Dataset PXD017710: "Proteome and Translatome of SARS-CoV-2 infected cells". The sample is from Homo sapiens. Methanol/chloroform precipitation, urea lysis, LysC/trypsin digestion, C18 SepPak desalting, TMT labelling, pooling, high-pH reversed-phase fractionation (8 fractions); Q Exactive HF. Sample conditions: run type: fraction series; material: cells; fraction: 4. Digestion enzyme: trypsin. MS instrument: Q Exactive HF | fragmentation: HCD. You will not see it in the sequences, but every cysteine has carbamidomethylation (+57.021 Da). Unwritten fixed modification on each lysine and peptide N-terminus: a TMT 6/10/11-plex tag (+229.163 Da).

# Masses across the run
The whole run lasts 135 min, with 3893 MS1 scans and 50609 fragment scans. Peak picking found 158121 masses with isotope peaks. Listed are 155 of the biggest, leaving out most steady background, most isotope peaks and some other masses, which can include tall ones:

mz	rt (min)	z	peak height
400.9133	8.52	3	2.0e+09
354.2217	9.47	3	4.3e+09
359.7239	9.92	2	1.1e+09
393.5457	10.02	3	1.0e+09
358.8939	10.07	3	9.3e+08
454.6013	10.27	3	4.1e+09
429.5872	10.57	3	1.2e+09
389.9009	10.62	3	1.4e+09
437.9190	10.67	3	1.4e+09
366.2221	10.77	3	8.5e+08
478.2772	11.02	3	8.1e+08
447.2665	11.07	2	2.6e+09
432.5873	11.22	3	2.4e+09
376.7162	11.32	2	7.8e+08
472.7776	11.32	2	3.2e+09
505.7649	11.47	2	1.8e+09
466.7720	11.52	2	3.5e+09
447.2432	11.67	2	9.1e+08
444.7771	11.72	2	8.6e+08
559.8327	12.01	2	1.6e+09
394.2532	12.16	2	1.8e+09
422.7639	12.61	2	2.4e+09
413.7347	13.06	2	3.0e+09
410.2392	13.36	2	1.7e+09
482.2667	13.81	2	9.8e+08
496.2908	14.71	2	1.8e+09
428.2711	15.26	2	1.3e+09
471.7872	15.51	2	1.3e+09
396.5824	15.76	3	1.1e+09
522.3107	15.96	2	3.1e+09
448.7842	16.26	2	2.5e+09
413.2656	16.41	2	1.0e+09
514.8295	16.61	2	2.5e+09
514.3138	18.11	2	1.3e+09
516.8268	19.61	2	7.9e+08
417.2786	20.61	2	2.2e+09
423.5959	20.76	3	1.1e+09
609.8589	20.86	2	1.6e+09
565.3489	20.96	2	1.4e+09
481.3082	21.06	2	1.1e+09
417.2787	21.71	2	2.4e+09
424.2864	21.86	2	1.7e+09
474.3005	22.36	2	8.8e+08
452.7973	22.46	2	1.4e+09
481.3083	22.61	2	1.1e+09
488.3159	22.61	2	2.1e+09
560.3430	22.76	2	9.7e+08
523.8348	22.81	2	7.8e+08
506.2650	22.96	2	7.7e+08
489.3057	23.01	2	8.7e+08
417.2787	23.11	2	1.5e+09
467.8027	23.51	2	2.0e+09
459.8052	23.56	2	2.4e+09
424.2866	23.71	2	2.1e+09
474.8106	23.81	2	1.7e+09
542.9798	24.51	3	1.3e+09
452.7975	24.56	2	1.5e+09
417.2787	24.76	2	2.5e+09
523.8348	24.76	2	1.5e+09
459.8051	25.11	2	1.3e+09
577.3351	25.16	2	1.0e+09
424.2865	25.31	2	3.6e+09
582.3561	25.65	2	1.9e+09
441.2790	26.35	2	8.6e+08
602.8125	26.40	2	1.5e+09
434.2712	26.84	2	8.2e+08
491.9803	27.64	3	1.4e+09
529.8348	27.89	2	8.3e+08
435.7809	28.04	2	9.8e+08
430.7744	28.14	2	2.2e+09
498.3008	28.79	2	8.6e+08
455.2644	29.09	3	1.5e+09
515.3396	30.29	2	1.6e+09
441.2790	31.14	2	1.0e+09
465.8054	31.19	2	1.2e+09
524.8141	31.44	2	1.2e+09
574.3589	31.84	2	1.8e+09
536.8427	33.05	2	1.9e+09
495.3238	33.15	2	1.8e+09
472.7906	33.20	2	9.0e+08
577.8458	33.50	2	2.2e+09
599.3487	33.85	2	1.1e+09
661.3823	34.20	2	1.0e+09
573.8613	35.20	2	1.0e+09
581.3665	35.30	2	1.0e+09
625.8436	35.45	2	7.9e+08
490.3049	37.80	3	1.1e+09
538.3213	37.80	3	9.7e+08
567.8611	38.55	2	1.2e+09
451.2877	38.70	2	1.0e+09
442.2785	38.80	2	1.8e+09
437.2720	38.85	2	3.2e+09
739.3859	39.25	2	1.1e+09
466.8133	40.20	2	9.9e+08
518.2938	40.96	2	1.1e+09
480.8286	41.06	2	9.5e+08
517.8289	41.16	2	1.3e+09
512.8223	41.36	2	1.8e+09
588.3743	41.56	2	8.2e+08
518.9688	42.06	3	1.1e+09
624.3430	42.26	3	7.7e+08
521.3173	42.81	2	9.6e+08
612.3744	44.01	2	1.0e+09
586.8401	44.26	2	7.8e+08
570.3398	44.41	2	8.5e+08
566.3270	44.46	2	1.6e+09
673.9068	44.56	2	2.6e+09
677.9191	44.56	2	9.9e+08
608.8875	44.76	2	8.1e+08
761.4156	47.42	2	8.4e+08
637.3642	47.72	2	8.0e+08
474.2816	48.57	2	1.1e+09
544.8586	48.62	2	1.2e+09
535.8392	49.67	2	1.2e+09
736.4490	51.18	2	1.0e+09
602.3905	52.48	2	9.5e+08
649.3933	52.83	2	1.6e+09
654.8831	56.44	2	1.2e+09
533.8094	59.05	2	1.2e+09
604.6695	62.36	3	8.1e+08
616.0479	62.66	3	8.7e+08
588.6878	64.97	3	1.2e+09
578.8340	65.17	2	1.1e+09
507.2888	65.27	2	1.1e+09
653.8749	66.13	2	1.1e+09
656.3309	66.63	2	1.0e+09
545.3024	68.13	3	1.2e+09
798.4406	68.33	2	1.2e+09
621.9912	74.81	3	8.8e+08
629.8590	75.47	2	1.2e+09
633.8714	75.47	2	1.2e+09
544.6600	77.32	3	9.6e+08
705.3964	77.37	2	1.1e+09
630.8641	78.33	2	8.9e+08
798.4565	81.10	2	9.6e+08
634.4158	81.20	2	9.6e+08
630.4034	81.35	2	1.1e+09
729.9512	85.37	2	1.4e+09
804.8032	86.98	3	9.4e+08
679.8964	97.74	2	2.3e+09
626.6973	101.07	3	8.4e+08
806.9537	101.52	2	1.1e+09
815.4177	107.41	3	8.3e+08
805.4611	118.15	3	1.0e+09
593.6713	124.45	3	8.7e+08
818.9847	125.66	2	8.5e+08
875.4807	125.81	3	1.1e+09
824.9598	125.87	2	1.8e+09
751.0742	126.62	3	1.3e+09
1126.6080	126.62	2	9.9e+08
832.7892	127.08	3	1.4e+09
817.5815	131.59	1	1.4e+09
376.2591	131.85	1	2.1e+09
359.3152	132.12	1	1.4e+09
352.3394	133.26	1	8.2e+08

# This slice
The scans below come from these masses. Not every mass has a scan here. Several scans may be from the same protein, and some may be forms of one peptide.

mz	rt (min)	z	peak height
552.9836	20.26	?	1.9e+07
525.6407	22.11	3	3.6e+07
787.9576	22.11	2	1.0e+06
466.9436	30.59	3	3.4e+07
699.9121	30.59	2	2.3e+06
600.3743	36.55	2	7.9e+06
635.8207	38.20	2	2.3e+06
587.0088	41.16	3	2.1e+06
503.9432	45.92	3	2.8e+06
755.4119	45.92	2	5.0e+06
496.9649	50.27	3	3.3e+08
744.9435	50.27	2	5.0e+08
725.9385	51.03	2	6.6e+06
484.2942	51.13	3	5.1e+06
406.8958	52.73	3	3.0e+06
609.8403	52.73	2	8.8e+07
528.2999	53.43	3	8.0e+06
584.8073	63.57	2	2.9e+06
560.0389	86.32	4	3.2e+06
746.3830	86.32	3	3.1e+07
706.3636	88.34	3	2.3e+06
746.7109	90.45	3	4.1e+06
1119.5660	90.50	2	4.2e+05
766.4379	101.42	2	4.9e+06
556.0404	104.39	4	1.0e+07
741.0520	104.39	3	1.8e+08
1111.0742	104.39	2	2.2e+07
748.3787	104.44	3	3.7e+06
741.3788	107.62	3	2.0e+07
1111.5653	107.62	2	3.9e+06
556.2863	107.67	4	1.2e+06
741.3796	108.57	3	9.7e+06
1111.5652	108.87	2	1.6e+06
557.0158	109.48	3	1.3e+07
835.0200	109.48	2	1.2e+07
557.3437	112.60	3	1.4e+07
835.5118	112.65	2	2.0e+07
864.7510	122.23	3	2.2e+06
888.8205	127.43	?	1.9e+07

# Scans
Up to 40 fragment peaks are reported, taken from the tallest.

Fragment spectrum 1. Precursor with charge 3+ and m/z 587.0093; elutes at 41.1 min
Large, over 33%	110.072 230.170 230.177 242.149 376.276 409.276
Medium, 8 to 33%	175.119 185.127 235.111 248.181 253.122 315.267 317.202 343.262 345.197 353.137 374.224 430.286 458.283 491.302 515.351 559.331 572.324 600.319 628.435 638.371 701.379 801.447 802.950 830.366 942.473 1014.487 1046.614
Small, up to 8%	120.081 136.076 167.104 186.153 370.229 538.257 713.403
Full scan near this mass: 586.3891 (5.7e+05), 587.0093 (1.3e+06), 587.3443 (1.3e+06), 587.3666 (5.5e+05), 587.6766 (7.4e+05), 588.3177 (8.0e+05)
Explained peaks:
* 376.276 = y1 +K
* 409.276 = y5++
* 1046.614 = y8 +GGD
* 317.202 = b1 +S
* 374.224 = b2 +G
* 600.319 = b4 +PE
* 713.403 = b5 +L
* 942.473 = b8 +GGD
* 515.351 = y2-NH3
* 628.435 = y3-NH3
* 572.324 = a4
* 230.170 = tag ion
Proposed peptide: SGPELGGDATIRK, probability 99%
From: Mineralization regulator ANKH (ANKH, Q9HCJ1)

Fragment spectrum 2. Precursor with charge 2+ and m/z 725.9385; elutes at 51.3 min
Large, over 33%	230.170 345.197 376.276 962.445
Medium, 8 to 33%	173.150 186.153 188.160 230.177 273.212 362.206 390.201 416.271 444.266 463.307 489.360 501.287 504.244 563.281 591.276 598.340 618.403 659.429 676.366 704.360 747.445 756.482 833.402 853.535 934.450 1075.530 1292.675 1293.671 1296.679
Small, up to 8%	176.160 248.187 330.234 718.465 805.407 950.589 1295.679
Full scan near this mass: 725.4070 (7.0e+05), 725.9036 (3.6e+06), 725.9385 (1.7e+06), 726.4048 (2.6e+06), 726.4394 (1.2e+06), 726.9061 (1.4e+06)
Explained peaks:
* 376.276 = y1 +K
* 463.307 = y2 +S
* 659.429 = y4 +PV
* 756.482 = y5 +P
* 853.535 = y6 +P
* 950.589 = y7 +P
* 345.197 = b1 +D
* 444.266 = b2 +V
* 501.287 = b3 +G
* 598.340 = b4 +P
* 416.271 = a2
* 230.170 = tag ion
Proposed peptide: DVGPPPPVSK, probability 99%
From: Pyruvate dehydrogenase protein X component, mitochondrial (PDHX, O00330)

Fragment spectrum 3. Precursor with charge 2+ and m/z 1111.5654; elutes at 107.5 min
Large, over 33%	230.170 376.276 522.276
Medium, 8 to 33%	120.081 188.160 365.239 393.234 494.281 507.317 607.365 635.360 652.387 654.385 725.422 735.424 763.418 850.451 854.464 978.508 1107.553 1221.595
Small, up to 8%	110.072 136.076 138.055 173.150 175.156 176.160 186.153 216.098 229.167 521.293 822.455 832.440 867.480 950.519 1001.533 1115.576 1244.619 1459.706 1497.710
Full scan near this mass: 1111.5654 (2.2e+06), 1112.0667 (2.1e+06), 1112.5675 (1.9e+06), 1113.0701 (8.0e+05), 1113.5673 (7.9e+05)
Explained peaks:
* 376.276 = y1 +K
* 507.317 = y2 +M
* 654.385 = y3 +F
* 725.422 = y4 +A
* 854.464 = y5 +E
* 1001.533 = y6 +F
* 1115.576 = y7 +N
* 1244.619 = y8 +E
* 1459.706 = y10 +SQ
* 393.234 = b1 +Y
* 522.276 = b2 +Q(deam)
* 635.360 = b3 +L
* 763.418 = b4 +Q
* 850.451 = b5 +S
* 978.508 = b6 +Q
* 1107.553 = b7 +E
* 1221.595 = b8 +N
* 1497.710 = b10 +FE
* 832.440 = b5-H2O
* 365.239 = a1
* 494.281 = a2
* 607.365 = a3
* 735.424 = a4
* 822.455 = a5
* 950.519 = a6
* 216.098 = int(QS)
* 120.081 = F immonium
* 136.076 = Y immonium
* 230.170 = tag ion
Proposed peptide: YQ(deam)LQSQENFEAFMK, probability 99%
From: Fatty acid-binding protein, liver (FABP1, P07148)

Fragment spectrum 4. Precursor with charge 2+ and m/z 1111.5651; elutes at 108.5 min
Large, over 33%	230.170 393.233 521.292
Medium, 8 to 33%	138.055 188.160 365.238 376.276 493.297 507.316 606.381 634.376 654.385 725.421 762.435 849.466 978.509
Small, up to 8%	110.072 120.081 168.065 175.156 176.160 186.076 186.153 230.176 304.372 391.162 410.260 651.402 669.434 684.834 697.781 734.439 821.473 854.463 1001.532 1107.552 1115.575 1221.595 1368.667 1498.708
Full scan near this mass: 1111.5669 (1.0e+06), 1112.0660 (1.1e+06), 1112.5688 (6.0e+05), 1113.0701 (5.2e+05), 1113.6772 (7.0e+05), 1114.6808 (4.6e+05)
Same precursor as scan 3. A modification may sit on another residue here, which would move the fragments between the two sites. The peaks in common include scan 3's b8, y1, y2, y3, y4, y5, y6 and y7.
Explained peaks:
* 376.276 = y1 +K
* 507.316 = y2 +M
* 654.385 = y3 +F
* 725.421 = y4 +A
* 854.463 = y5 +E
* 1001.532 = y6 +F
* 1115.575 = y7 +N
* 393.233 = b1 +Y
* 521.292 = b2 +Q
* 634.376 = b3 +L
* 762.435 = b4 +Q
* 849.466 = b5 +S
* 978.509 = b6 +Q(deam)
* 1107.552 = b7 +E
* 1221.595 = b8 +N
* 1368.667 = b9 +F
* 365.238 = a1
* 493.297 = a2
* 606.381 = a3
* 734.439 = a4
* 821.473 = a5
* 391.162 = int(ENF)
* 120.081 = F immonium
* 230.170 = tag ion
Proposed peptide: YQLQSQ(deam)ENFEAFMK, probability 99%
From: Fatty acid-binding protein, liver (FABP1, P07148)

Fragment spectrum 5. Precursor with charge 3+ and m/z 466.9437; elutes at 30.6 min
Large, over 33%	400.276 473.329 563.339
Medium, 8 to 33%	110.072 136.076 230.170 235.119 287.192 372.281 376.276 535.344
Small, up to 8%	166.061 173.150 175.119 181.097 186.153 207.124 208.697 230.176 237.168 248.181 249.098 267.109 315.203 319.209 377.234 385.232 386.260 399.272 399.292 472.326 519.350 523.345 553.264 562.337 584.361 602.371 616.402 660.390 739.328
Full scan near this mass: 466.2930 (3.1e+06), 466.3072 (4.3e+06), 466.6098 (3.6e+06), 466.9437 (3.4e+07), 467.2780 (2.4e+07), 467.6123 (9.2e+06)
Explained peaks:
* 376.276 = y1 +K
* 473.329 = y2 +P
* 237.168 = y2++
* 602.371 = y3 +E
* 287.192 = b1 +G
* 400.276 = b2 +I
* 563.339 = b3 +Y
* 660.390 = b4 +P
* 584.361 = y3-H2O
* 372.281 = a2
* 535.344 = a3
* 207.124 = int(PH-CO)
* 235.119 = int(PH)
* 249.098 = int(HE-H2O)
* 267.109 = int(HE)
* 110.072 = H immonium
* 136.076 = Y immonium
* 230.170 = tag ion
Proposed peptide: GIYPHEPK, probability 99%
From: Pescadillo homolog (PES1, O00541)

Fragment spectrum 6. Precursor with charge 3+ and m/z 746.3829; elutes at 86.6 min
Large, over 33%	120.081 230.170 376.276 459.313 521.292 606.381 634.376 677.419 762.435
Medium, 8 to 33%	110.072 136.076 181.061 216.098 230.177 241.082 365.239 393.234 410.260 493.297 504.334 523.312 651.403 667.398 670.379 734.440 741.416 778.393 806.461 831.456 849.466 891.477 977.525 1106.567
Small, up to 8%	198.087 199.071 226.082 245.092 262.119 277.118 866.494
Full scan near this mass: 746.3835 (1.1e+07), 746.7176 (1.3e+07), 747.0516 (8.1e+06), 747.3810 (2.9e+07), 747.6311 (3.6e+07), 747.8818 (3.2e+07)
Relative to scan 4, the neutral mass is about 15.01 Da heavier. The peaks in common include that scan's b1, b2, b3, b4, b5 and y1.
Explained peaks:
* 376.276 = y1 +K
* 523.312 = y2 +M(ox)
* 670.379 = y3 +F
* 741.416 = y4 +A
* 393.234 = b1 +Y
* 521.292 = b2 +Q
* 634.376 = b3 +L
* 762.435 = b4 +Q
* 849.466 = b5 +S
* 977.525 = b6 +Q
* 1106.567 = b7 +E
* 459.313 = y2-CH4SO
* 677.419 = y4-CH4SO
* 806.461 = y5-CH4SO
* 831.456 = b5-H2O
* 365.239 = a1
* 493.297 = a2
* 606.381 = a3
* 734.440 = a4
* 198.087 = int(QS-H2O)
* 216.098 = int(QS)
* 262.119 = int(NF)
* 277.118 = int(FE)
* 120.081 = F immonium
* 136.076 = Y immonium
* 230.170 = tag ion
Proposed peptide: YQLQSQENFEAFM(ox)K, probability 99%
From: Fatty acid-binding protein, liver (FABP1, P07148)

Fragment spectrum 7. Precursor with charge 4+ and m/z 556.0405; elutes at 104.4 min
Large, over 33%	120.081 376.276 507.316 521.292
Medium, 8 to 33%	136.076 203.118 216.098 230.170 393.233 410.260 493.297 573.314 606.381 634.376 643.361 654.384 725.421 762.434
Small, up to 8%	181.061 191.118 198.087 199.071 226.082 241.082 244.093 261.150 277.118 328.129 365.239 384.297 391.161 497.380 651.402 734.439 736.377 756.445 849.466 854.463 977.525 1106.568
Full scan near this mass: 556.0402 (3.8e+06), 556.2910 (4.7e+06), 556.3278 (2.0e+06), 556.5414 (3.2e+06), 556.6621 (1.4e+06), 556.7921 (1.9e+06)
Against scan 4, the neutral mass is about 0.98 Da lighter. Recurring here: scan 4's b3, b4, b5, y1, y2, y3, y4 and y5. Shifted by that mass: scan 4's b6 to 977.525, b7 to 1106.568.
Explained peaks:
* 376.276 = y1 +K
* 507.316 = y2 +M
* 654.384 = y3 +F
* 725.421 = y4 +A
* 854.463 = y5 +E
* 393.233 = b1 +Y
* 521.292 = b2 +Q
* 634.376 = b3 +L
* 762.434 = b4 +Q
* 849.466 = b5 +S
* 977.525 = b6 +Q
* 1106.568 = b7 +E
* 365.239 = a1
* 493.297 = a2
* 606.381 = a3
* 734.439 = a4
* 198.087 = int(QS-H2O)
* 216.098 = int(QS)
* 226.082 = int(EN-H2O)
* 244.093 = int(EN)
* 277.118 = int(FE)
* 391.161 = int(ENF)
* 120.081 = F immonium
* 136.076 = Y immonium
* 230.170 = tag ion
Proposed peptide: YQLQSQENFEAFMK, probability 99%
From: Fatty acid-binding protein, liver (FABP1, P07148)

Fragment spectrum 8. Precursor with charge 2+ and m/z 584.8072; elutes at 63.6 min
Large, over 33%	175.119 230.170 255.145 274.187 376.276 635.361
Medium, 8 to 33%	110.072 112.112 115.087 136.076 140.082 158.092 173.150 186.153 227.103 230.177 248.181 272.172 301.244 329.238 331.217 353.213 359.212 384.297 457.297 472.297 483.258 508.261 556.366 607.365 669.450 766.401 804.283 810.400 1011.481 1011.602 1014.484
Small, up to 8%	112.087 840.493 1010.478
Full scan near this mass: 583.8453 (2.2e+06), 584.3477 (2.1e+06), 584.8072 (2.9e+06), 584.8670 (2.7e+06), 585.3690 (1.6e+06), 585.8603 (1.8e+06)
Explained peaks:
* 175.119 = y1 +R
* 272.172 = y2 +P
* 810.400 = y6
* 359.212 = b1 +E
* 472.297 = b2 +L
* 635.361 = b3 +Y
* 766.401 = b4 +M
* 158.092 = y1-NH3
* 255.145 = y2-NH3
* 331.217 = a1
* 607.365 = a3
* 112.087 = R-NH3 immonium
* 136.076 = Y immonium
* 230.170 = tag ion
Proposed peptide: ELYMMPR, probability 99%
From: Surfeit locus protein 1 (SURF1, Q15526)

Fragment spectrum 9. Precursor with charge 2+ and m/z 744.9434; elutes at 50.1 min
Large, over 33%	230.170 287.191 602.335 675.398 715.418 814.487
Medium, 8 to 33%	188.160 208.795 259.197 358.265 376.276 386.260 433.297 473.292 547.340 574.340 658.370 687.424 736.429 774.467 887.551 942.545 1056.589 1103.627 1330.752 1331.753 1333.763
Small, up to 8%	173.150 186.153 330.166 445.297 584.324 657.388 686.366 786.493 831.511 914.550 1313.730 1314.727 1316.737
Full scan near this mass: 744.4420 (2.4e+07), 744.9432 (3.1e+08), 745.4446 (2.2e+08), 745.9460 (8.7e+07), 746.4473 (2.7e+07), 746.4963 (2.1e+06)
Explained peaks:
* 376.276 = y1 +K
* 433.297 = y2 +G
* 547.340 = y3 +N
* 675.398 = y4 +Q
* 774.467 = y5 +V
* 887.551 = y6 +I
* 1103.627 = y8 +SE
* 287.191 = b1 +G
* 386.260 = b2 +V
* 473.292 = b3 +S
* 602.335 = b4 +E
* 715.418 = b5 +I
* 814.487 = b6 +V
* 942.545 = b7 +Q
* 1056.589 = b8 +N
* 657.388 = y4-H2O
* 658.370 = y4-NH3
* 584.324 = b4-H2O
* 259.197 = a1
* 358.265 = a2
* 445.297 = a3
* 574.340 = a4
* 687.424 = a5
* 786.493 = a6
* 914.550 = a7
* 736.429 = precursor-NH3++
* 330.166 = int(SEI)
* 230.170 = tag ion
Proposed peptide: GVSEIVQNGK, probability 99%
From: Fatty acid-binding protein, liver (FABP1, P07148)

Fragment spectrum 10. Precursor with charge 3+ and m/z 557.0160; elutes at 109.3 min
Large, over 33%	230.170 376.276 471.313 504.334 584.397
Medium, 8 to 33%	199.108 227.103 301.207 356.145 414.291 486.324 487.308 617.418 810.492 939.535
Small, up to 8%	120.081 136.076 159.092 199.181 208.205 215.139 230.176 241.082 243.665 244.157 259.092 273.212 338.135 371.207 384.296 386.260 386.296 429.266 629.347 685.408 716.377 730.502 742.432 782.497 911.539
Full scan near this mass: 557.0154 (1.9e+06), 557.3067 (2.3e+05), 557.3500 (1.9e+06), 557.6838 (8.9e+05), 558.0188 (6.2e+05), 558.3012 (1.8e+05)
Explained peaks:
* 376.276 = y1 +K
* 504.334 = y2 +Q
* 617.418 = y3 +I
* 730.502 = y4 +L
* 301.207 = b1 +A
* 414.291 = b2 +I
* 471.313 = b3 +G
* 584.397 = b4 +L
* 810.492 = b6 +PE
* 939.535 = b7 +E
* 486.324 = y2-H2O
* 487.308 = y2-NH3
* 244.157 = y2-NH3++
* 273.212 = a1
* 386.296 = a2
* 782.497 = a6
* 911.539 = a7
* 199.108 = int(PE-CO)
* 227.103 = int(PE)
* 241.082 = int(EE-H2O)
* 259.092 = int(EE)
* 338.135 = int(PEE-H2O)
* 356.145 = int(PEE)
* 230.170 = tag ion
Proposed peptide: AIGLPEELIQK, probability 99%
From: Fatty acid-binding protein, liver (FABP1, P07148)

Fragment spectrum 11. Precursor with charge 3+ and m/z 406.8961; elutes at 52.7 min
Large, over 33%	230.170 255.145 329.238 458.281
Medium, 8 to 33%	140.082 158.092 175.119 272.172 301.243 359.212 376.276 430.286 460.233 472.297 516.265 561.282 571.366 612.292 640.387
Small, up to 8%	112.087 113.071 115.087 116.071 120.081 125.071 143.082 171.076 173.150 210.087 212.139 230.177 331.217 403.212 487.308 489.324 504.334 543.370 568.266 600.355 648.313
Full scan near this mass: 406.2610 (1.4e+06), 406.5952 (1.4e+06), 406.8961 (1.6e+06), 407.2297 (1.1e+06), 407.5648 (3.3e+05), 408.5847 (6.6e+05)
Explained peaks:
* 175.119 = y1 +R
* 272.172 = y2 +P
* 403.212 = y3 +M
* 460.233 = y4 +G
* 561.282 = y5 +T
* 648.313 = y6 +S
* 329.238 = b1 +V
* 458.281 = b2 +E
* 571.366 = b3 +L
* 158.092 = y1-NH3
* 255.145 = y2-NH3
* 640.387 = b4-H2O
* 301.243 = a1
* 430.286 = a2
* 543.370 = a3
* 112.087 = R-NH3 immonium
* 230.170 = tag ion
Proposed peptide: VELSTGMPR, probability 99%
From: Serine/arginine-rich splicing factor 7 (SRSF7, Q16629)

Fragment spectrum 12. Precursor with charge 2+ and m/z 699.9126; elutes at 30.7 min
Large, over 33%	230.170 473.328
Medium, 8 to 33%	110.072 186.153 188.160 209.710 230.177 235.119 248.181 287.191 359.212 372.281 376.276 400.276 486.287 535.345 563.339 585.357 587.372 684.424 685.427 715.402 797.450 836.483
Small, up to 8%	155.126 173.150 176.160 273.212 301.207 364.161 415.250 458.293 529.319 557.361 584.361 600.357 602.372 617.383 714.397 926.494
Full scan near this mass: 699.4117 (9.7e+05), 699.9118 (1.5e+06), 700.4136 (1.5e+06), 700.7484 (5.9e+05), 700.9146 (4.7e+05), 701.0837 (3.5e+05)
The same neutral mass as scan 5, at another charge and at about the same time. Recurring here: scan 5's b1, b2, b3, y1, y2 and y3.
Explained peaks:
* 376.276 = y1 +K
* 473.328 = y2 +P
* 602.372 = y3 +E
* 836.483 = y5 +PH
* 287.191 = b1 +G
* 400.276 = b2 +I
* 563.339 = b3 +Y
* 797.450 = b5 +PH
* 926.494 = b6 +E
* 584.361 = y3-H2O
* 372.281 = a2
* 535.345 = a3
* 235.119 = int(PH)
* 364.161 = int(PHE)
* 110.072 = H immonium
* 230.170 = tag ion
Proposed peptide: GIYPHEPK, probability 99%
From: Pescadillo homolog (PES1, O00541)

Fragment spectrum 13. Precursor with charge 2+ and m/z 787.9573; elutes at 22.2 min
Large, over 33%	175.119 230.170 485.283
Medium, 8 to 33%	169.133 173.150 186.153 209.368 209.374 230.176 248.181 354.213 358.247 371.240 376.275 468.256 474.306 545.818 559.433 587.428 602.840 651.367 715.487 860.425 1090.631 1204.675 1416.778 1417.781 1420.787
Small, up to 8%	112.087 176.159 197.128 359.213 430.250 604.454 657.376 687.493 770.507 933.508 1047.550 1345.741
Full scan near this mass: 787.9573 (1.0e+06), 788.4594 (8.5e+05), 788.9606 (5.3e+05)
Explained peaks:
* 175.119 = y1 +R
* 371.240 = y3 +PV
* 485.283 = y4 +N
* 860.425 = y7 +PYD
* 587.428 = b1 +K
* 715.487 = b2 +Q
* 1090.631 = b5 +PYD
* 545.818 = b5++
* 1204.675 = b6 +N
* 602.840 = b6++
* 651.367 = b7++ +P
* 354.213 = y3-NH3
* 468.256 = y4-NH3
* 559.433 = a1
* 687.493 = a2
* 169.133 = int(PV-CO)
* 197.128 = int(PV)
* 112.087 = R-NH3 immonium
* 230.170 = tag ion
Proposed peptide: KQPYDNPVR, probability 99%
From: Transmembrane 9 superfamily member 4 (TM9SF4, Q92544)

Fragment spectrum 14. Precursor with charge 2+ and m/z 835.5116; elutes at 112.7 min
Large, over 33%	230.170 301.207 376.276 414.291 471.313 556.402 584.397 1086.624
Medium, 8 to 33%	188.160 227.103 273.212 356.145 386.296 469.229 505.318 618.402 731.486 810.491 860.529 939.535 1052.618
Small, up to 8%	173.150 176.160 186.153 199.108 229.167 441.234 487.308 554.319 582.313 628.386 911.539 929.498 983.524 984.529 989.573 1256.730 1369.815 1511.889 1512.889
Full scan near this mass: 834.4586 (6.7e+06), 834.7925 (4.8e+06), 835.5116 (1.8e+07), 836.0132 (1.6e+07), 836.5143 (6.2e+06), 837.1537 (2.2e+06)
Against scan 10, the neutral mass is about 0.98 Da heavier. Recurring here: scan 10's b1, b2, b3, b4, b6, b7 and y1. Shifted by that mass: scan 10's y2 to 505.318, y3 to 618.402, y4 to 731.486.
Explained peaks:
* 376.276 = y1 +K
* 505.318 = y2 +Q(deam)
* 618.402 = y3 +I
* 731.486 = y4 +L
* 860.529 = y5 +E
* 989.573 = y6 +E
* 1086.624 = y7 +P
* 1256.730 = y9 +GL
* 1369.815 = y10 +I
* 301.207 = b1 +A
* 414.291 = b2 +I
* 471.313 = b3 +G
* 584.397 = b4 +L
* 810.491 = b6 +PE
* 939.535 = b7 +E
* 1052.618 = b8 +L
* 487.308 = y2-H2O
* 273.212 = a1
* 386.296 = a2
* 556.402 = a4
* 911.539 = a7
* 199.108 = int(PE-CO)
* 227.103 = int(PE)
* 356.145 = int(PEE)
* 469.229 = int(LPEE)
* 582.313 = int(PEELI)
* 230.170 = tag ion
Proposed peptide: AIGLPEELIQ(deam)K, probability 99%
From: Fatty acid-binding protein, liver (FABP1, P07148)

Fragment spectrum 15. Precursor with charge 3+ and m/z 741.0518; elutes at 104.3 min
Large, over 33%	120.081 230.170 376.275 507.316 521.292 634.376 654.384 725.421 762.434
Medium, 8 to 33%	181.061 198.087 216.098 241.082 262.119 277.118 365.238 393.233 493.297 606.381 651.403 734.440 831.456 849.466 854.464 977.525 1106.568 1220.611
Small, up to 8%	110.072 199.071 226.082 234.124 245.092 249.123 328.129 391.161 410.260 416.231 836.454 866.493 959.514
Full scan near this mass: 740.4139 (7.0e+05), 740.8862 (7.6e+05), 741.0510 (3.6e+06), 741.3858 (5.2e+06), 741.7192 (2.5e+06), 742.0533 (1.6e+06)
The same neutral mass as scan 7, in a different charge state and at about the same time. Shared peaks include that scan's b5, b6, b7, y1, y2, y3, y4 and y5.
Explained peaks:
* 376.275 = y1 +K
* 507.316 = y2 +M
* 654.384 = y3 +F
* 725.421 = y4 +A
* 854.464 = y5 +E
* 393.233 = b1 +Y
* 521.292 = b2 +Q
* 634.376 = b3 +L
* 762.434 = b4 +Q
* 849.466 = b5 +S
* 977.525 = b6 +Q
* 1106.568 = b7 +E
* 1220.611 = b8 +N
* 836.454 = y5-H2O
* 831.456 = b5-H2O
* 959.514 = b6-H2O
* 365.238 = a1
* 493.297 = a2
* 606.381 = a3
* 734.440 = a4
* 198.087 = int(QS-H2O)
* 216.098 = int(QS)
* 234.124 = int(NF-CO)
* 249.123 = int(FE-CO)
* 262.119 = int(NF)
* 277.118 = int(FE)
* 391.161 = int(ENF)
* 120.081 = F immonium
* 230.170 = tag ion
Proposed peptide: YQLQSQENFEAFMK, probability 99%
From: Fatty acid-binding protein, liver (FABP1, P07148)

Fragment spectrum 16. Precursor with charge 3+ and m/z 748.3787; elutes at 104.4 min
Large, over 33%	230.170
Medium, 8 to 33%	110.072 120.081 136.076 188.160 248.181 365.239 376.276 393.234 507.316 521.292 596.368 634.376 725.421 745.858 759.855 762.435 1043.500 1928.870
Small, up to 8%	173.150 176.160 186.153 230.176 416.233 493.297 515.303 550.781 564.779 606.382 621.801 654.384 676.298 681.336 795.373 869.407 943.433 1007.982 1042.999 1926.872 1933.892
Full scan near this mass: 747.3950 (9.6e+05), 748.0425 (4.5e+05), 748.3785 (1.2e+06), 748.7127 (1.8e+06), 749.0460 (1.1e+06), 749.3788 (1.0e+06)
Compared with scan 15, this peptide measures about 21.98 Da heavier. The peaks in common include that scan's b1, b2, b3, b4, y1, y2, y3 and y4.
Explained peaks:
* 376.276 = y1 +K
* 507.316 = y2 +M
* 654.384 = y3 +F
* 725.421 = y4 +A
* 393.234 = b1 +Y
* 521.292 = b2 +Q
* 634.376 = b3 +L
* 762.435 = b4 +Q
* 365.239 = a1
* 493.297 = a2
* 606.382 = a3
* 120.081 = F immonium
* 136.076 = Y immonium
* 230.170 = tag ion
Proposed peptide: YQLQSQENFEAFMK, carrying a sodium ion in place of a proton (+21.982 Da) at an undetermined site, probability 90%
From: Fatty acid-binding protein, liver (FABP1, P07148)

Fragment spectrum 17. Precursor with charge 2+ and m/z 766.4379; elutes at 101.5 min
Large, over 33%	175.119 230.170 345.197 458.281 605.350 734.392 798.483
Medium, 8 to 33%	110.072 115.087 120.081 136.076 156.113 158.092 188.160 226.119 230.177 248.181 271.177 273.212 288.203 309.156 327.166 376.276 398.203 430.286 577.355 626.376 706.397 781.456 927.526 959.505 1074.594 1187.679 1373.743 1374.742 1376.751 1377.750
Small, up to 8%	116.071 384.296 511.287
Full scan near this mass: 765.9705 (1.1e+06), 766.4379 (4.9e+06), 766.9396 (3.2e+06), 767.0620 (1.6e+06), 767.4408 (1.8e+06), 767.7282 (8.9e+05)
Explained peaks:
* 175.119 = y1 +R
* 288.203 = y2 +L
* 798.483 = y7
* 927.526 = y8 +E
* 1074.594 = y9 +F
* 1187.679 = y10 +L
* 345.197 = b1 +D
* 458.281 = b2 +L
* 605.350 = b3 +F
* 734.392 = b4 +E
* 959.505 = b6 +PQ
* 158.092 = y1-NH3
* 271.177 = y2-NH3
* 781.456 = y7-NH3
* 430.286 = a2
* 577.355 = a3
* 706.397 = a4
* 226.119 = int(PQ)
* 309.156 = int(PQT-H2O)
* 327.166 = int(PQT)
* 398.203 = int(PQTA)
* 511.287 = int(PQTAL)
* 120.081 = F immonium
* 230.170 = tag ion
Proposed peptide: DLFEPQTALLR, probability 99%
From: Mediator of RNA polymerase II transcription subunit 23 (MED23, Q9ULK4)

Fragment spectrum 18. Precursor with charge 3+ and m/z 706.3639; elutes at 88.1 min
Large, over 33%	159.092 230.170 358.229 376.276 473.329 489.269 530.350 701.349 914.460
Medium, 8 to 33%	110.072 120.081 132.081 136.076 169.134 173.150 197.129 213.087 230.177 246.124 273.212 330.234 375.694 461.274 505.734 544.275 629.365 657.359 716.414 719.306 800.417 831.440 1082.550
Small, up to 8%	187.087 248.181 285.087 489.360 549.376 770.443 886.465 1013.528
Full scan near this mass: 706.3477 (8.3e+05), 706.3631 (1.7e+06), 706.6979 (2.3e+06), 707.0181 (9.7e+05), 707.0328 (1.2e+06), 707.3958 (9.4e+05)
Explained peaks:
* 376.276 = y1 +K
* 473.329 = y2 +P
* 530.350 = y3 +G
* 716.414 = y5 +GE
* 831.440 = y6 +D
* 358.229 = b1 +Q
* 489.269 = b2 +M
* 701.349 = b4 +PD
* 800.417 = b5 +V
* 914.460 = b6 +N
* 1013.528 = b7 +V
* 1082.550 = b8-H2O
* 330.234 = a1
* 461.274 = a2
* 886.465 = a6
* 213.087 = int(PD)
* 159.092 = W immonium
* 230.170 = tag ion
Proposed peptide: QMPDVNVSWDGEGPK, probability 99%
From: Pyruvate dehydrogenase protein X component, mitochondrial (PDHX, O00330)

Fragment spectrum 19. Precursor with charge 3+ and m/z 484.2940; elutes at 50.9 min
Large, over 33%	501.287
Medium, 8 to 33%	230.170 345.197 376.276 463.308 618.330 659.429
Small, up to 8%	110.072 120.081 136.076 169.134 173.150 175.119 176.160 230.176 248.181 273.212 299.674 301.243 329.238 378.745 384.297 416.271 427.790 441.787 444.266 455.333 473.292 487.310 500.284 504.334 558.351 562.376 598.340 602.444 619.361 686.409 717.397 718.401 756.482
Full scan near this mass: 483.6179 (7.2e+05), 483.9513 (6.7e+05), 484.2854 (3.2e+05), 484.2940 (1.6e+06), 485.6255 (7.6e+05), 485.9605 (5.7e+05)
The same neutral mass as scan 2, at another charge and at about the same time. The peaks in common include scan 2's b1, b2, b3, b4, y1, y2, y4 and y5.
Explained peaks:
* 376.276 = y1 +K
* 463.308 = y2 +S
* 562.376 = y3 +V
* 659.429 = y4 +P
* 756.482 = y5 +P
* 378.745 = y5++
* 345.197 = b1 +D
* 444.266 = b2 +V
* 501.287 = b3 +G
* 598.340 = b4 +P
* 416.271 = a2
* 473.292 = a3
* 230.170 = tag ion
Proposed peptide: DVGPPPPVSK, probability 99%
From: Pyruvate dehydrogenase protein X component, mitochondrial (PDHX, O00330)

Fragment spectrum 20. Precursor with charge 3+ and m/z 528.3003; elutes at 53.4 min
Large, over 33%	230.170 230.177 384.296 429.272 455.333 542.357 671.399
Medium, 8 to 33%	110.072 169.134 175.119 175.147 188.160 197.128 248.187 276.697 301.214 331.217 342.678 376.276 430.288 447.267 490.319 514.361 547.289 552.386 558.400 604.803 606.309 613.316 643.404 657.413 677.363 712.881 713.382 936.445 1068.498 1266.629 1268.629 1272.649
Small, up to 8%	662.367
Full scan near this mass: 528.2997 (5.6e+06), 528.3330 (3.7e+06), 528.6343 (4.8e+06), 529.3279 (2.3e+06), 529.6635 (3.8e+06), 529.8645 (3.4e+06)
Explained peaks:
* 376.276 = y1 +K
* 490.319 = y2 +N
* 662.367 = y4 +GD
* 331.217 = b1 +T
* 430.288 = b2 +V
* 657.413 = b4 +VQ
* 230.170 = tag ion
Proposed peptide: TVVQLEGDNK + a sodium ion in place of a proton (+21.982 Da) (site open), probability 40%
From: Fatty acid-binding protein, liver (FABP1, P07148) (or a close relative), if the peptide is right

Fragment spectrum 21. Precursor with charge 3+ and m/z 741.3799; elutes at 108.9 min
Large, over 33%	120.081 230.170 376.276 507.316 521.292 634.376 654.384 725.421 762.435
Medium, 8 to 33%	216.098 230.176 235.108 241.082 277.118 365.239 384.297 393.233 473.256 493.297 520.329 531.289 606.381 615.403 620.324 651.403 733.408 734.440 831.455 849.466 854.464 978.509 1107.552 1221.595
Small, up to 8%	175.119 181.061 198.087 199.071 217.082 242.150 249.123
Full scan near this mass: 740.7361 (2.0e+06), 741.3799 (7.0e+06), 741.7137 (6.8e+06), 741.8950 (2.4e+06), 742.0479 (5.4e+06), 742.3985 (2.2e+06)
The same neutral mass as scan 3, in a different charge state. A modification may sit on another residue here, which would move the fragments between the two sites. Recurring here: that scan's b6, b7, b8, y1, y2, y3, y4 and y5.
Explained peaks:
* 376.276 = y1 +K
* 507.316 = y2 +M
* 654.384 = y3 +F
* 725.421 = y4 +A
* 854.464 = y5 +E
* 393.233 = b1 +Y
* 521.292 = b2 +Q
* 634.376 = b3 +L
* 762.435 = b4 +Q
* 849.466 = b5 +S
* 978.509 = b6 +Q(deam)
* 1107.552 = b7 +E
* 1221.595 = b8 +N
* 831.455 = b5-H2O
* 365.239 = a1
* 493.297 = a2
* 606.381 = a3
* 734.440 = a4
* 198.087 = int(QS-H2O)
* 199.071 = int(SQ(deam)-H2O)
* 216.098 = int(QS)
* 217.082 = int(SQ(deam))
* 242.150 = int(QL)
* 249.123 = int(FE-CO)
* 277.118 = int(FE)
* 120.081 = F immonium
* 230.170 = tag ion
Proposed peptide: YQLQSQ(deam)ENFEAFMK, probability 98%
From: Fatty acid-binding protein, liver (FABP1, P07148)

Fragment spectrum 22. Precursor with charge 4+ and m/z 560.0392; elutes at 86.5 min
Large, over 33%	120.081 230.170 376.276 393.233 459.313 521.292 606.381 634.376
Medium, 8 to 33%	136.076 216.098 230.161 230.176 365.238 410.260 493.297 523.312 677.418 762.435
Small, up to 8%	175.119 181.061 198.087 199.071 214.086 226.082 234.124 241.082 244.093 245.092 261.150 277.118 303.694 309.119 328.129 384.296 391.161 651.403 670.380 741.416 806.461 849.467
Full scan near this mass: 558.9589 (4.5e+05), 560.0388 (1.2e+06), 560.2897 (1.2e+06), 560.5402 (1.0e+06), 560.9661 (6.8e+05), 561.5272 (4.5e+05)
The same neutral mass as scan 6, at another charge and at about the same time. Shared peaks include scan 6's b2, b3, b4, b5, y1, y2, y3 and y4.
Explained peaks:
* 376.276 = y1 +K
* 523.312 = y2 +M(ox)
* 670.380 = y3 +F
* 741.416 = y4 +A
* 393.233 = b1 +Y
* 521.292 = b2 +Q
* 634.376 = b3 +L
* 762.435 = b4 +Q
* 849.467 = b5 +S
* 459.313 = y2-CH4SO
* 677.418 = y4-CH4SO
* 806.461 = y5-CH4SO
* 365.238 = a1
* 493.297 = a2
* 606.381 = a3
* 198.087 = int(QS-H2O)
* 216.098 = int(QS)
* 226.082 = int(EN-H2O)
* 244.093 = int(EN)
* 277.118 = int(FE)
* 391.161 = int(ENF)
* 120.081 = F immonium
* 136.076 = Y immonium
* 230.170 = tag ion
Proposed peptide: YQLQSQENFEAFM(ox)K, probability 99%
From: Fatty acid-binding protein, liver (FABP1, P07148)

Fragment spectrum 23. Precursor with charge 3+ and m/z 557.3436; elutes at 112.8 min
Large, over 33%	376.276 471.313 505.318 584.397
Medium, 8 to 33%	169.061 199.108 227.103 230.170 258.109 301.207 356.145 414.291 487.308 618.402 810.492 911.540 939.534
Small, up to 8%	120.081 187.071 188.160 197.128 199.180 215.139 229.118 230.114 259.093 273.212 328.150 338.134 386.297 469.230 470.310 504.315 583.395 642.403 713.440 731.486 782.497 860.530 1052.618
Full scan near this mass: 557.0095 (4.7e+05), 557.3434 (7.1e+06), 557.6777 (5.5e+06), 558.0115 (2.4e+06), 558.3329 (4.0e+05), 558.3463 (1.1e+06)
Same neutral mass as scan 14, in a different charge state and at about the same time. The peaks in common include that scan's b6, b7, b8, y1, y2, y3, y4 and y5.
Explained peaks:
* 376.276 = y1 +K
* 505.318 = y2 +Q(deam)
* 618.402 = y3 +I
* 731.486 = y4 +L
* 860.530 = y5 +E
* 301.207 = b1 +A
* 414.291 = b2 +I
* 471.313 = b3 +G
* 584.397 = b4 +L
* 810.492 = b6 +PE
* 939.534 = b7 +E
* 1052.618 = b8 +L
* 487.308 = y2-H2O
* 273.212 = a1
* 386.297 = a2
* 782.497 = a6
* 911.540 = a7
* 199.108 = int(PE-CO)
* 227.103 = int(PE)
* 259.093 = int(EE)
* 338.134 = int(PEE-H2O)
* 356.145 = int(PEE)
* 469.230 = int(LPEE)
* 230.170 = tag ion
Proposed peptide: AIGLPEELIQ(deam)K, probability 99%
From: Fatty acid-binding protein, liver (FABP1, P07148)

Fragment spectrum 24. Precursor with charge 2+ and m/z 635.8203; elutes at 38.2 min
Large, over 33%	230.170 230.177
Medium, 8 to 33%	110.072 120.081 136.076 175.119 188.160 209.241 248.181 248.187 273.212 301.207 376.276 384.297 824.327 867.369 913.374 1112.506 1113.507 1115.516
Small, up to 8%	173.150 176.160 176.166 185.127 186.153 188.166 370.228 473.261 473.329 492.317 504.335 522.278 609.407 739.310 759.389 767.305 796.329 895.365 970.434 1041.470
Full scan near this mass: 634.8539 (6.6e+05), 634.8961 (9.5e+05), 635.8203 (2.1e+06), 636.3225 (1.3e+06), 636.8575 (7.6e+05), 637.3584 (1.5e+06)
Explained peaks: nothing assigned
Proposed peptide: not identified

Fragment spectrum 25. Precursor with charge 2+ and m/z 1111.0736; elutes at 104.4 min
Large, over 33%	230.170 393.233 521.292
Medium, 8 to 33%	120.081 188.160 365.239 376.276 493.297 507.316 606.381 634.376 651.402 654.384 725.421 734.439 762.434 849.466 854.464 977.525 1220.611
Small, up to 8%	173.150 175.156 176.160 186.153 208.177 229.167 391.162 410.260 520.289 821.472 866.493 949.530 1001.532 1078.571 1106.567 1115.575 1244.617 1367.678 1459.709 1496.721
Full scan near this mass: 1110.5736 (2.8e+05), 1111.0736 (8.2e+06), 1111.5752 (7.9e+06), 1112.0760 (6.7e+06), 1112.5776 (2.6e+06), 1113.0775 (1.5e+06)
Same neutral mass as scan 7, at another charge and at about the same time. Shared peaks include scan 7's b5, b6, b7, y1, y2, y3, y4 and y5.
Explained peaks:
* 376.276 = y1 +K
* 507.316 = y2 +M
* 654.384 = y3 +F
* 725.421 = y4 +A
* 854.464 = y5 +E
* 1001.532 = y6 +F
* 1115.575 = y7 +N
* 1244.617 = y8 +E
* 1459.709 = y10 +SQ
* 393.233 = b1 +Y
* 521.292 = b2 +Q
* 634.376 = b3 +L
* 762.434 = b4 +Q
* 849.466 = b5 +S
* 977.525 = b6 +Q
* 1106.567 = b7 +E
* 1220.611 = b8 +N
* 1367.678 = b9 +F
* 1496.721 = b10 +E
* 365.239 = a1
* 493.297 = a2
* 606.381 = a3
* 734.439 = a4
* 821.472 = a5
* 949.530 = a6
* 1078.571 = a7
* 391.162 = int(ENF)
* 120.081 = F immonium
* 230.170 = tag ion
Proposed peptide: YQLQSQENFEAFMK, probability 99%
From: Fatty acid-binding protein, liver (FABP1, P07148)

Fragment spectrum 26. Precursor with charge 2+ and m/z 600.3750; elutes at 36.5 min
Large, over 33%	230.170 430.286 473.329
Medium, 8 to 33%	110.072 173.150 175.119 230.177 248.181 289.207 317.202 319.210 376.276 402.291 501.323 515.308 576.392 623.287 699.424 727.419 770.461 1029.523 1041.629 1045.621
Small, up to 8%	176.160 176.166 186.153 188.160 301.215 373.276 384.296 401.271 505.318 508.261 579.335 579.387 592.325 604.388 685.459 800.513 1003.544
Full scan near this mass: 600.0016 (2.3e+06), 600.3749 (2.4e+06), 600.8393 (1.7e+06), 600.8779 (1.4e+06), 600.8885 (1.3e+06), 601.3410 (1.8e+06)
Explained peaks:
* 376.276 = y1 +K
* 473.329 = y2 +P
* 699.424 = y4 +PE
* 770.461 = y5 +A
* 317.202 = b1 +S
* 430.286 = b2 +L
* 501.323 = b3 +A
* 727.419 = b5 +PE
* 289.207 = a1
* 402.291 = a2
* 230.170 = tag ion
Proposed peptide: SLAPEPK, probability 98%
From: FH1/FH2 domain-containing protein 1 (FHOD1, Q9Y613)

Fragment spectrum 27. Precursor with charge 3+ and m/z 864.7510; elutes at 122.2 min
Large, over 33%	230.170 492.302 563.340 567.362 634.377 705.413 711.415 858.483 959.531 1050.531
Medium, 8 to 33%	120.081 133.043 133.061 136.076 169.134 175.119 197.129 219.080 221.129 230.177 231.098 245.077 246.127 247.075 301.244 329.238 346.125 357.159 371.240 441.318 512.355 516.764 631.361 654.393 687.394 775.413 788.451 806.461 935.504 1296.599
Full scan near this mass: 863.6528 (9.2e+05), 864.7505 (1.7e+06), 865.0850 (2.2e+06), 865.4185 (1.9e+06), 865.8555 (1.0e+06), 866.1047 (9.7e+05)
Explained peaks:
* 175.119 = y1 +R
* 631.361 = y5
* 775.413 = y7 +GS
* 329.238 = b1 +V
* 492.302 = b2 +Y
* 563.340 = b3 +A
* 634.377 = b4 +A
* 705.413 = b5 +A
* 806.461 = b6 +T
* 935.504 = b7 +E
* 1050.531 = b8 +D
* 1296.599 = b10 +MD
* 371.240 = y3-CH4SO
* 567.362 = y5-CH4SO
* 654.393 = y6-CH4SO
* 711.415 = y7-CH4SO
* 858.483 = y8-CH4SO
* 959.531 = y9-CH4SO
* 788.451 = b6-H2O
* 301.244 = a1
* 169.134 = int(PV-CO)
* 197.129 = int(PV)
* 219.080 = int(DM-CO)
* 231.098 = int(TE)
* 245.077 = int(ED)
* 247.075 = int(DM)
* 346.125 = int(TED)
* 120.081 = F immonium
* 133.043 = C(cam) immonium
* 136.076 = Y immonium
* 230.170 = tag ion
Proposed peptide: VYAAATEDMDCLTFGSPVLM(ox)R, probability 99%
From: Flap endonuclease 1 (FEN1, P39748)

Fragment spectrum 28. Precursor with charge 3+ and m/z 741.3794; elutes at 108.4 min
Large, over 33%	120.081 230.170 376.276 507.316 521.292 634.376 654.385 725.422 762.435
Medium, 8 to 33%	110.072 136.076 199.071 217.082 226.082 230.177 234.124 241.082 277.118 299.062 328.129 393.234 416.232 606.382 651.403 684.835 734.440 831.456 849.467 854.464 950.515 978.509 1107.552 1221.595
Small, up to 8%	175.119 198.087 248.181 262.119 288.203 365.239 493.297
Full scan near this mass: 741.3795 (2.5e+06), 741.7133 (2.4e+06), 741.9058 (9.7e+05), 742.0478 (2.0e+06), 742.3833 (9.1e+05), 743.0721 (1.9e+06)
The same neutral mass as scan 3, at another charge. A modification may sit on another residue here, which would move the fragments between the two sites. Shared peaks include that scan's b6, b7, b8, y1, y2, y3, y4 and y5.
Explained peaks:
* 376.276 = y1 +K
* 507.316 = y2 +M
* 654.385 = y3 +F
* 725.422 = y4 +A
* 854.464 = y5 +E
* 393.234 = b1 +Y
* 521.292 = b2 +Q
* 634.376 = b3 +L
* 762.435 = b4 +Q
* 849.467 = b5 +S
* 978.509 = b6 +Q(deam)
* 1107.552 = b7 +E
* 1221.595 = b8 +N
* 831.456 = b5-H2O
* 365.239 = a1
* 493.297 = a2
* 606.382 = a3
* 734.440 = a4
* 950.515 = a6
* 199.071 = int(SQ(deam)-H2O)
* 217.082 = int(SQ(deam))
* 234.124 = int(NF-CO)
* 262.119 = int(NF)
* 277.118 = int(FE)
* 120.081 = F immonium
* 136.076 = Y immonium
* 230.170 = tag ion
Proposed peptide: YQLQSQ(deam)ENFEAFMK, probability 99%
From: Fatty acid-binding protein, liver (FABP1, P07148)

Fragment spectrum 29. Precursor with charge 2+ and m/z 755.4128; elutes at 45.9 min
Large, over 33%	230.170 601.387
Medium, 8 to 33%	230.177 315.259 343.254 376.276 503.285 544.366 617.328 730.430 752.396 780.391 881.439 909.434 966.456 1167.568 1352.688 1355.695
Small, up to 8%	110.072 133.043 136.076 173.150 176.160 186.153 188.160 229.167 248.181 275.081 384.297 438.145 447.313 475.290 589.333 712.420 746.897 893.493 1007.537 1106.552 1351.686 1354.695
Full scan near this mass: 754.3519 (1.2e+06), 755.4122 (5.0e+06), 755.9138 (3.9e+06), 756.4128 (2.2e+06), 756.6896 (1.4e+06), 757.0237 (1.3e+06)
Explained peaks:
* 376.276 = y1 +K
* 447.313 = y2 +A
* 544.366 = y3 +P
* 601.387 = y4 +G
* 730.430 = y5 +E
* 893.493 = y6 +Y
* 1007.537 = y7 +N
* 1167.568 = y8 +C
* 343.254 = b1 +I
* 503.285 = b2 +C
* 617.328 = b3 +N
* 780.391 = b4 +Y
* 909.434 = b5 +E
* 966.456 = b6 +G
* 712.420 = y5-H2O
* 315.259 = a1
* 475.290 = a2
* 589.333 = a3
* 752.396 = a4
* 881.439 = a5
* 746.897 = precursor-NH3++
* 275.081 = int(CN)
* 438.145 = int(CNY)
* 133.043 = C(cam) immonium
* 136.076 = Y immonium
* 230.170 = tag ion
Proposed peptide: ICNYEGPAK, probability 99%
From: Nuclear factor NF-kappa-B p100 subunit (NFKB2, Q00653)

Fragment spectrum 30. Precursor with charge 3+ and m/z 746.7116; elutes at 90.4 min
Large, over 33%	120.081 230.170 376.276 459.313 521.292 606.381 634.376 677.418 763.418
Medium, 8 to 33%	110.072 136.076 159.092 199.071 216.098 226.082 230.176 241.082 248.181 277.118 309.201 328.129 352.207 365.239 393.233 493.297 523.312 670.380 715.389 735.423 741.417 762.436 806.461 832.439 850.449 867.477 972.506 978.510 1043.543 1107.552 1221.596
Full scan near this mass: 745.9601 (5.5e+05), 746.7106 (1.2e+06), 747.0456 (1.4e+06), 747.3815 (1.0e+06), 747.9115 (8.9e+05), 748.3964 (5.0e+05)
Relative to scan 22, the neutral mass is about 0.99 Da heavier. Recurring here: that scan's b1, b2, b3, y1, y2, y3 and y4. Moved by the same mass: scan 22's b4 to 763.418, b5 to 850.449.
Explained peaks:
* 376.276 = y1 +K
* 523.312 = y2 +M(ox)
* 670.380 = y3 +F
* 741.417 = y4 +A
* 393.233 = b1 +Y
* 521.292 = b2 +Q
* 634.376 = b3 +L
* 763.418 = b4 +Q(deam)
* 850.449 = b5 +S
* 978.510 = b6 +Q
* 1107.552 = b7 +E
* 1221.596 = b8 +N
* 459.313 = y2-CH4SO
* 677.418 = y4-CH4SO
* 806.461 = y5-CH4SO
* 832.439 = b5-H2O
* 365.239 = a1
* 493.297 = a2
* 606.381 = a3
* 735.423 = a4
* 216.098 = int(SQ)
* 277.118 = int(FE)
* 120.081 = F immonium
* 136.076 = Y immonium
* 230.170 = tag ion
Proposed peptide: YQLQ(deam)SQENFEAFM(ox)K, probability 99%
From: Fatty acid-binding protein, liver (FABP1, P07148)

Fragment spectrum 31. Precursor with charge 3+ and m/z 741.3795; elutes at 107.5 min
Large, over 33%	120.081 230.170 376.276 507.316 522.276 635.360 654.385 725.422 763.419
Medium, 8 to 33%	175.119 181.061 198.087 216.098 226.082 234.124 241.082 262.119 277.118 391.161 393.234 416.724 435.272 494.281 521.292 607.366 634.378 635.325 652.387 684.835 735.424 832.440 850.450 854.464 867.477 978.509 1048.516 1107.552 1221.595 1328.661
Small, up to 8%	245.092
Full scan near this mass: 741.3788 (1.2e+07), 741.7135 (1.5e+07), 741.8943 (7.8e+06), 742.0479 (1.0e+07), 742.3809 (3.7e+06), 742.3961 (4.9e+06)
Same precursor as scan 28. A modification may sit on another residue here, which would move the fragments between the two sites. Shared peaks include scan 28's b6, b7, b8, y1, y2, y3, y4 and y5.
Explained peaks:
* 376.276 = y1 +K
* 507.316 = y2 +M
* 654.385 = y3 +F
* 725.422 = y4 +A
* 854.464 = y5 +E
* 393.234 = b1 +Y
* 522.276 = b2 +Q(deam)
* 635.360 = b3 +L
* 763.419 = b4 +Q
* 850.450 = b5 +S
* 978.509 = b6 +Q
* 1107.552 = b7 +E
* 1221.595 = b8 +N
* 832.440 = b5-H2O
* 494.281 = a2
* 607.366 = a3
* 735.424 = a4
* 198.087 = int(QS-H2O)
* 216.098 = int(QS)
* 234.124 = int(NF-CO)
* 262.119 = int(NF)
* 277.118 = int(FE)
* 391.161 = int(ENF)
* 120.081 = F immonium
* 230.170 = tag ion
Proposed peptide: YQ(deam)LQSQENFEAFMK, probability 85% / YQLQ(deam)SQENFEAFMK, probability 10%
The site of the modification is ambiguous.
From: Fatty acid-binding protein, liver (FABP1, P07148)

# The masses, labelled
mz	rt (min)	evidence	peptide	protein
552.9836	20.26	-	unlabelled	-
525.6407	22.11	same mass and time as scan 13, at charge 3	KQPYDNPVR	TM9SF4
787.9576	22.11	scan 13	KQPYDNPVR	TM9SF4
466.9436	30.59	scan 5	GIYPHEPK	PES1
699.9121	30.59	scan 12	GIYPHEPK	PES1
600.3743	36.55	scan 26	SLAPEPK	FHOD1
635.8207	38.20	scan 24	unlabelled	-
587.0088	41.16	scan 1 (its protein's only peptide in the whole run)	SGPELGGDATIRK	ANKH (rests on one peptide)
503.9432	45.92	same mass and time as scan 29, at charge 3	ICNYEGPAK	NFKB2
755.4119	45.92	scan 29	ICNYEGPAK	NFKB2
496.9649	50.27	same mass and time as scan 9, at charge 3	GVSEIVQNGK	FABP1
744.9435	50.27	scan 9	GVSEIVQNGK	FABP1
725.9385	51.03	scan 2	DVGPPPPVSK	PDHX
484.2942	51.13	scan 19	DVGPPPPVSK	PDHX
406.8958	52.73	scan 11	VELSTGMPR	SRSF7
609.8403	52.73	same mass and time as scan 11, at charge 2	VELSTGMPR	SRSF7
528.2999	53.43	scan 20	TVVQLEGDNK and a sodium ion in place of a proton (+21.982 Da), position not fixed by the fragments (only a guess)	FABP1 (or a close relative), if the peptide is right
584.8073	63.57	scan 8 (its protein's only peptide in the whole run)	ELYMMPR	SURF1 (rests on one peptide)
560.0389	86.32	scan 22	YQLQSQENFEAFM(ox)K	FABP1
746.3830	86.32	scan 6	YQLQSQENFEAFM(ox)K	FABP1
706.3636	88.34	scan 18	QMPDVNVSWDGEGPK	PDHX
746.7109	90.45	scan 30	YQLQ(deam)SQENFEAFM(ox)K	FABP1
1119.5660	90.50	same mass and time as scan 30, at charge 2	YQLQ(deam)SQENFEAFM(ox)K	FABP1
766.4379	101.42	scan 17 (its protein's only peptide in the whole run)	DLFEPQTALLR	MED23 (rests on one peptide)
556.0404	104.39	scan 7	YQLQSQENFEAFMK	FABP1
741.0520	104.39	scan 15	YQLQSQENFEAFMK	FABP1
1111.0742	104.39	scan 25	YQLQSQENFEAFMK	FABP1
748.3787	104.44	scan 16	YQLQSQENFEAFMK and a sodium ion in place of a proton (+21.982 Da), position not fixed by the fragments	FABP1
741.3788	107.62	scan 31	YQ(deam)LQSQENFEAFMK (site uncertain)	FABP1
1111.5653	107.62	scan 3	YQ(deam)LQSQENFEAFMK	FABP1
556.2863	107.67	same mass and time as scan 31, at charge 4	YQ(deam)LQSQENFEAFMK (site uncertain)	FABP1
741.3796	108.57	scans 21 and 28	YQLQSQ(deam)ENFEAFMK	FABP1
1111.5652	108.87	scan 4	YQLQSQ(deam)ENFEAFMK	FABP1
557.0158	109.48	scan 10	AIGLPEELIQK	FABP1
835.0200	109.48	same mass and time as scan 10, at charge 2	AIGLPEELIQK	FABP1
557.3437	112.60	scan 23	AIGLPEELIQ(deam)K	FABP1
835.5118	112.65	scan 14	AIGLPEELIQ(deam)K	FABP1
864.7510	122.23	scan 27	VYAAATEDMDCLTFGSPVLM(ox)R	FEN1
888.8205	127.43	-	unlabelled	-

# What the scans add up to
- Scans 2, 18 and 19: 2 peptides of Pyruvate dehydrogenase protein X component, mitochondrial (PDHX, O00330). These scans cover residues 146-155 and 342-356 of its 501 residues.
- Scans 3, 4, 6, 7, 9, 10, 14, 15, 16, 21, 22, 23, 25, 28, 30 and 31: 3 peptides of Fatty acid-binding protein, liver (FABP1, P07148). These scans cover residues 7-31 and 37-46 of its 127 residues. Scan 20 may belong here too.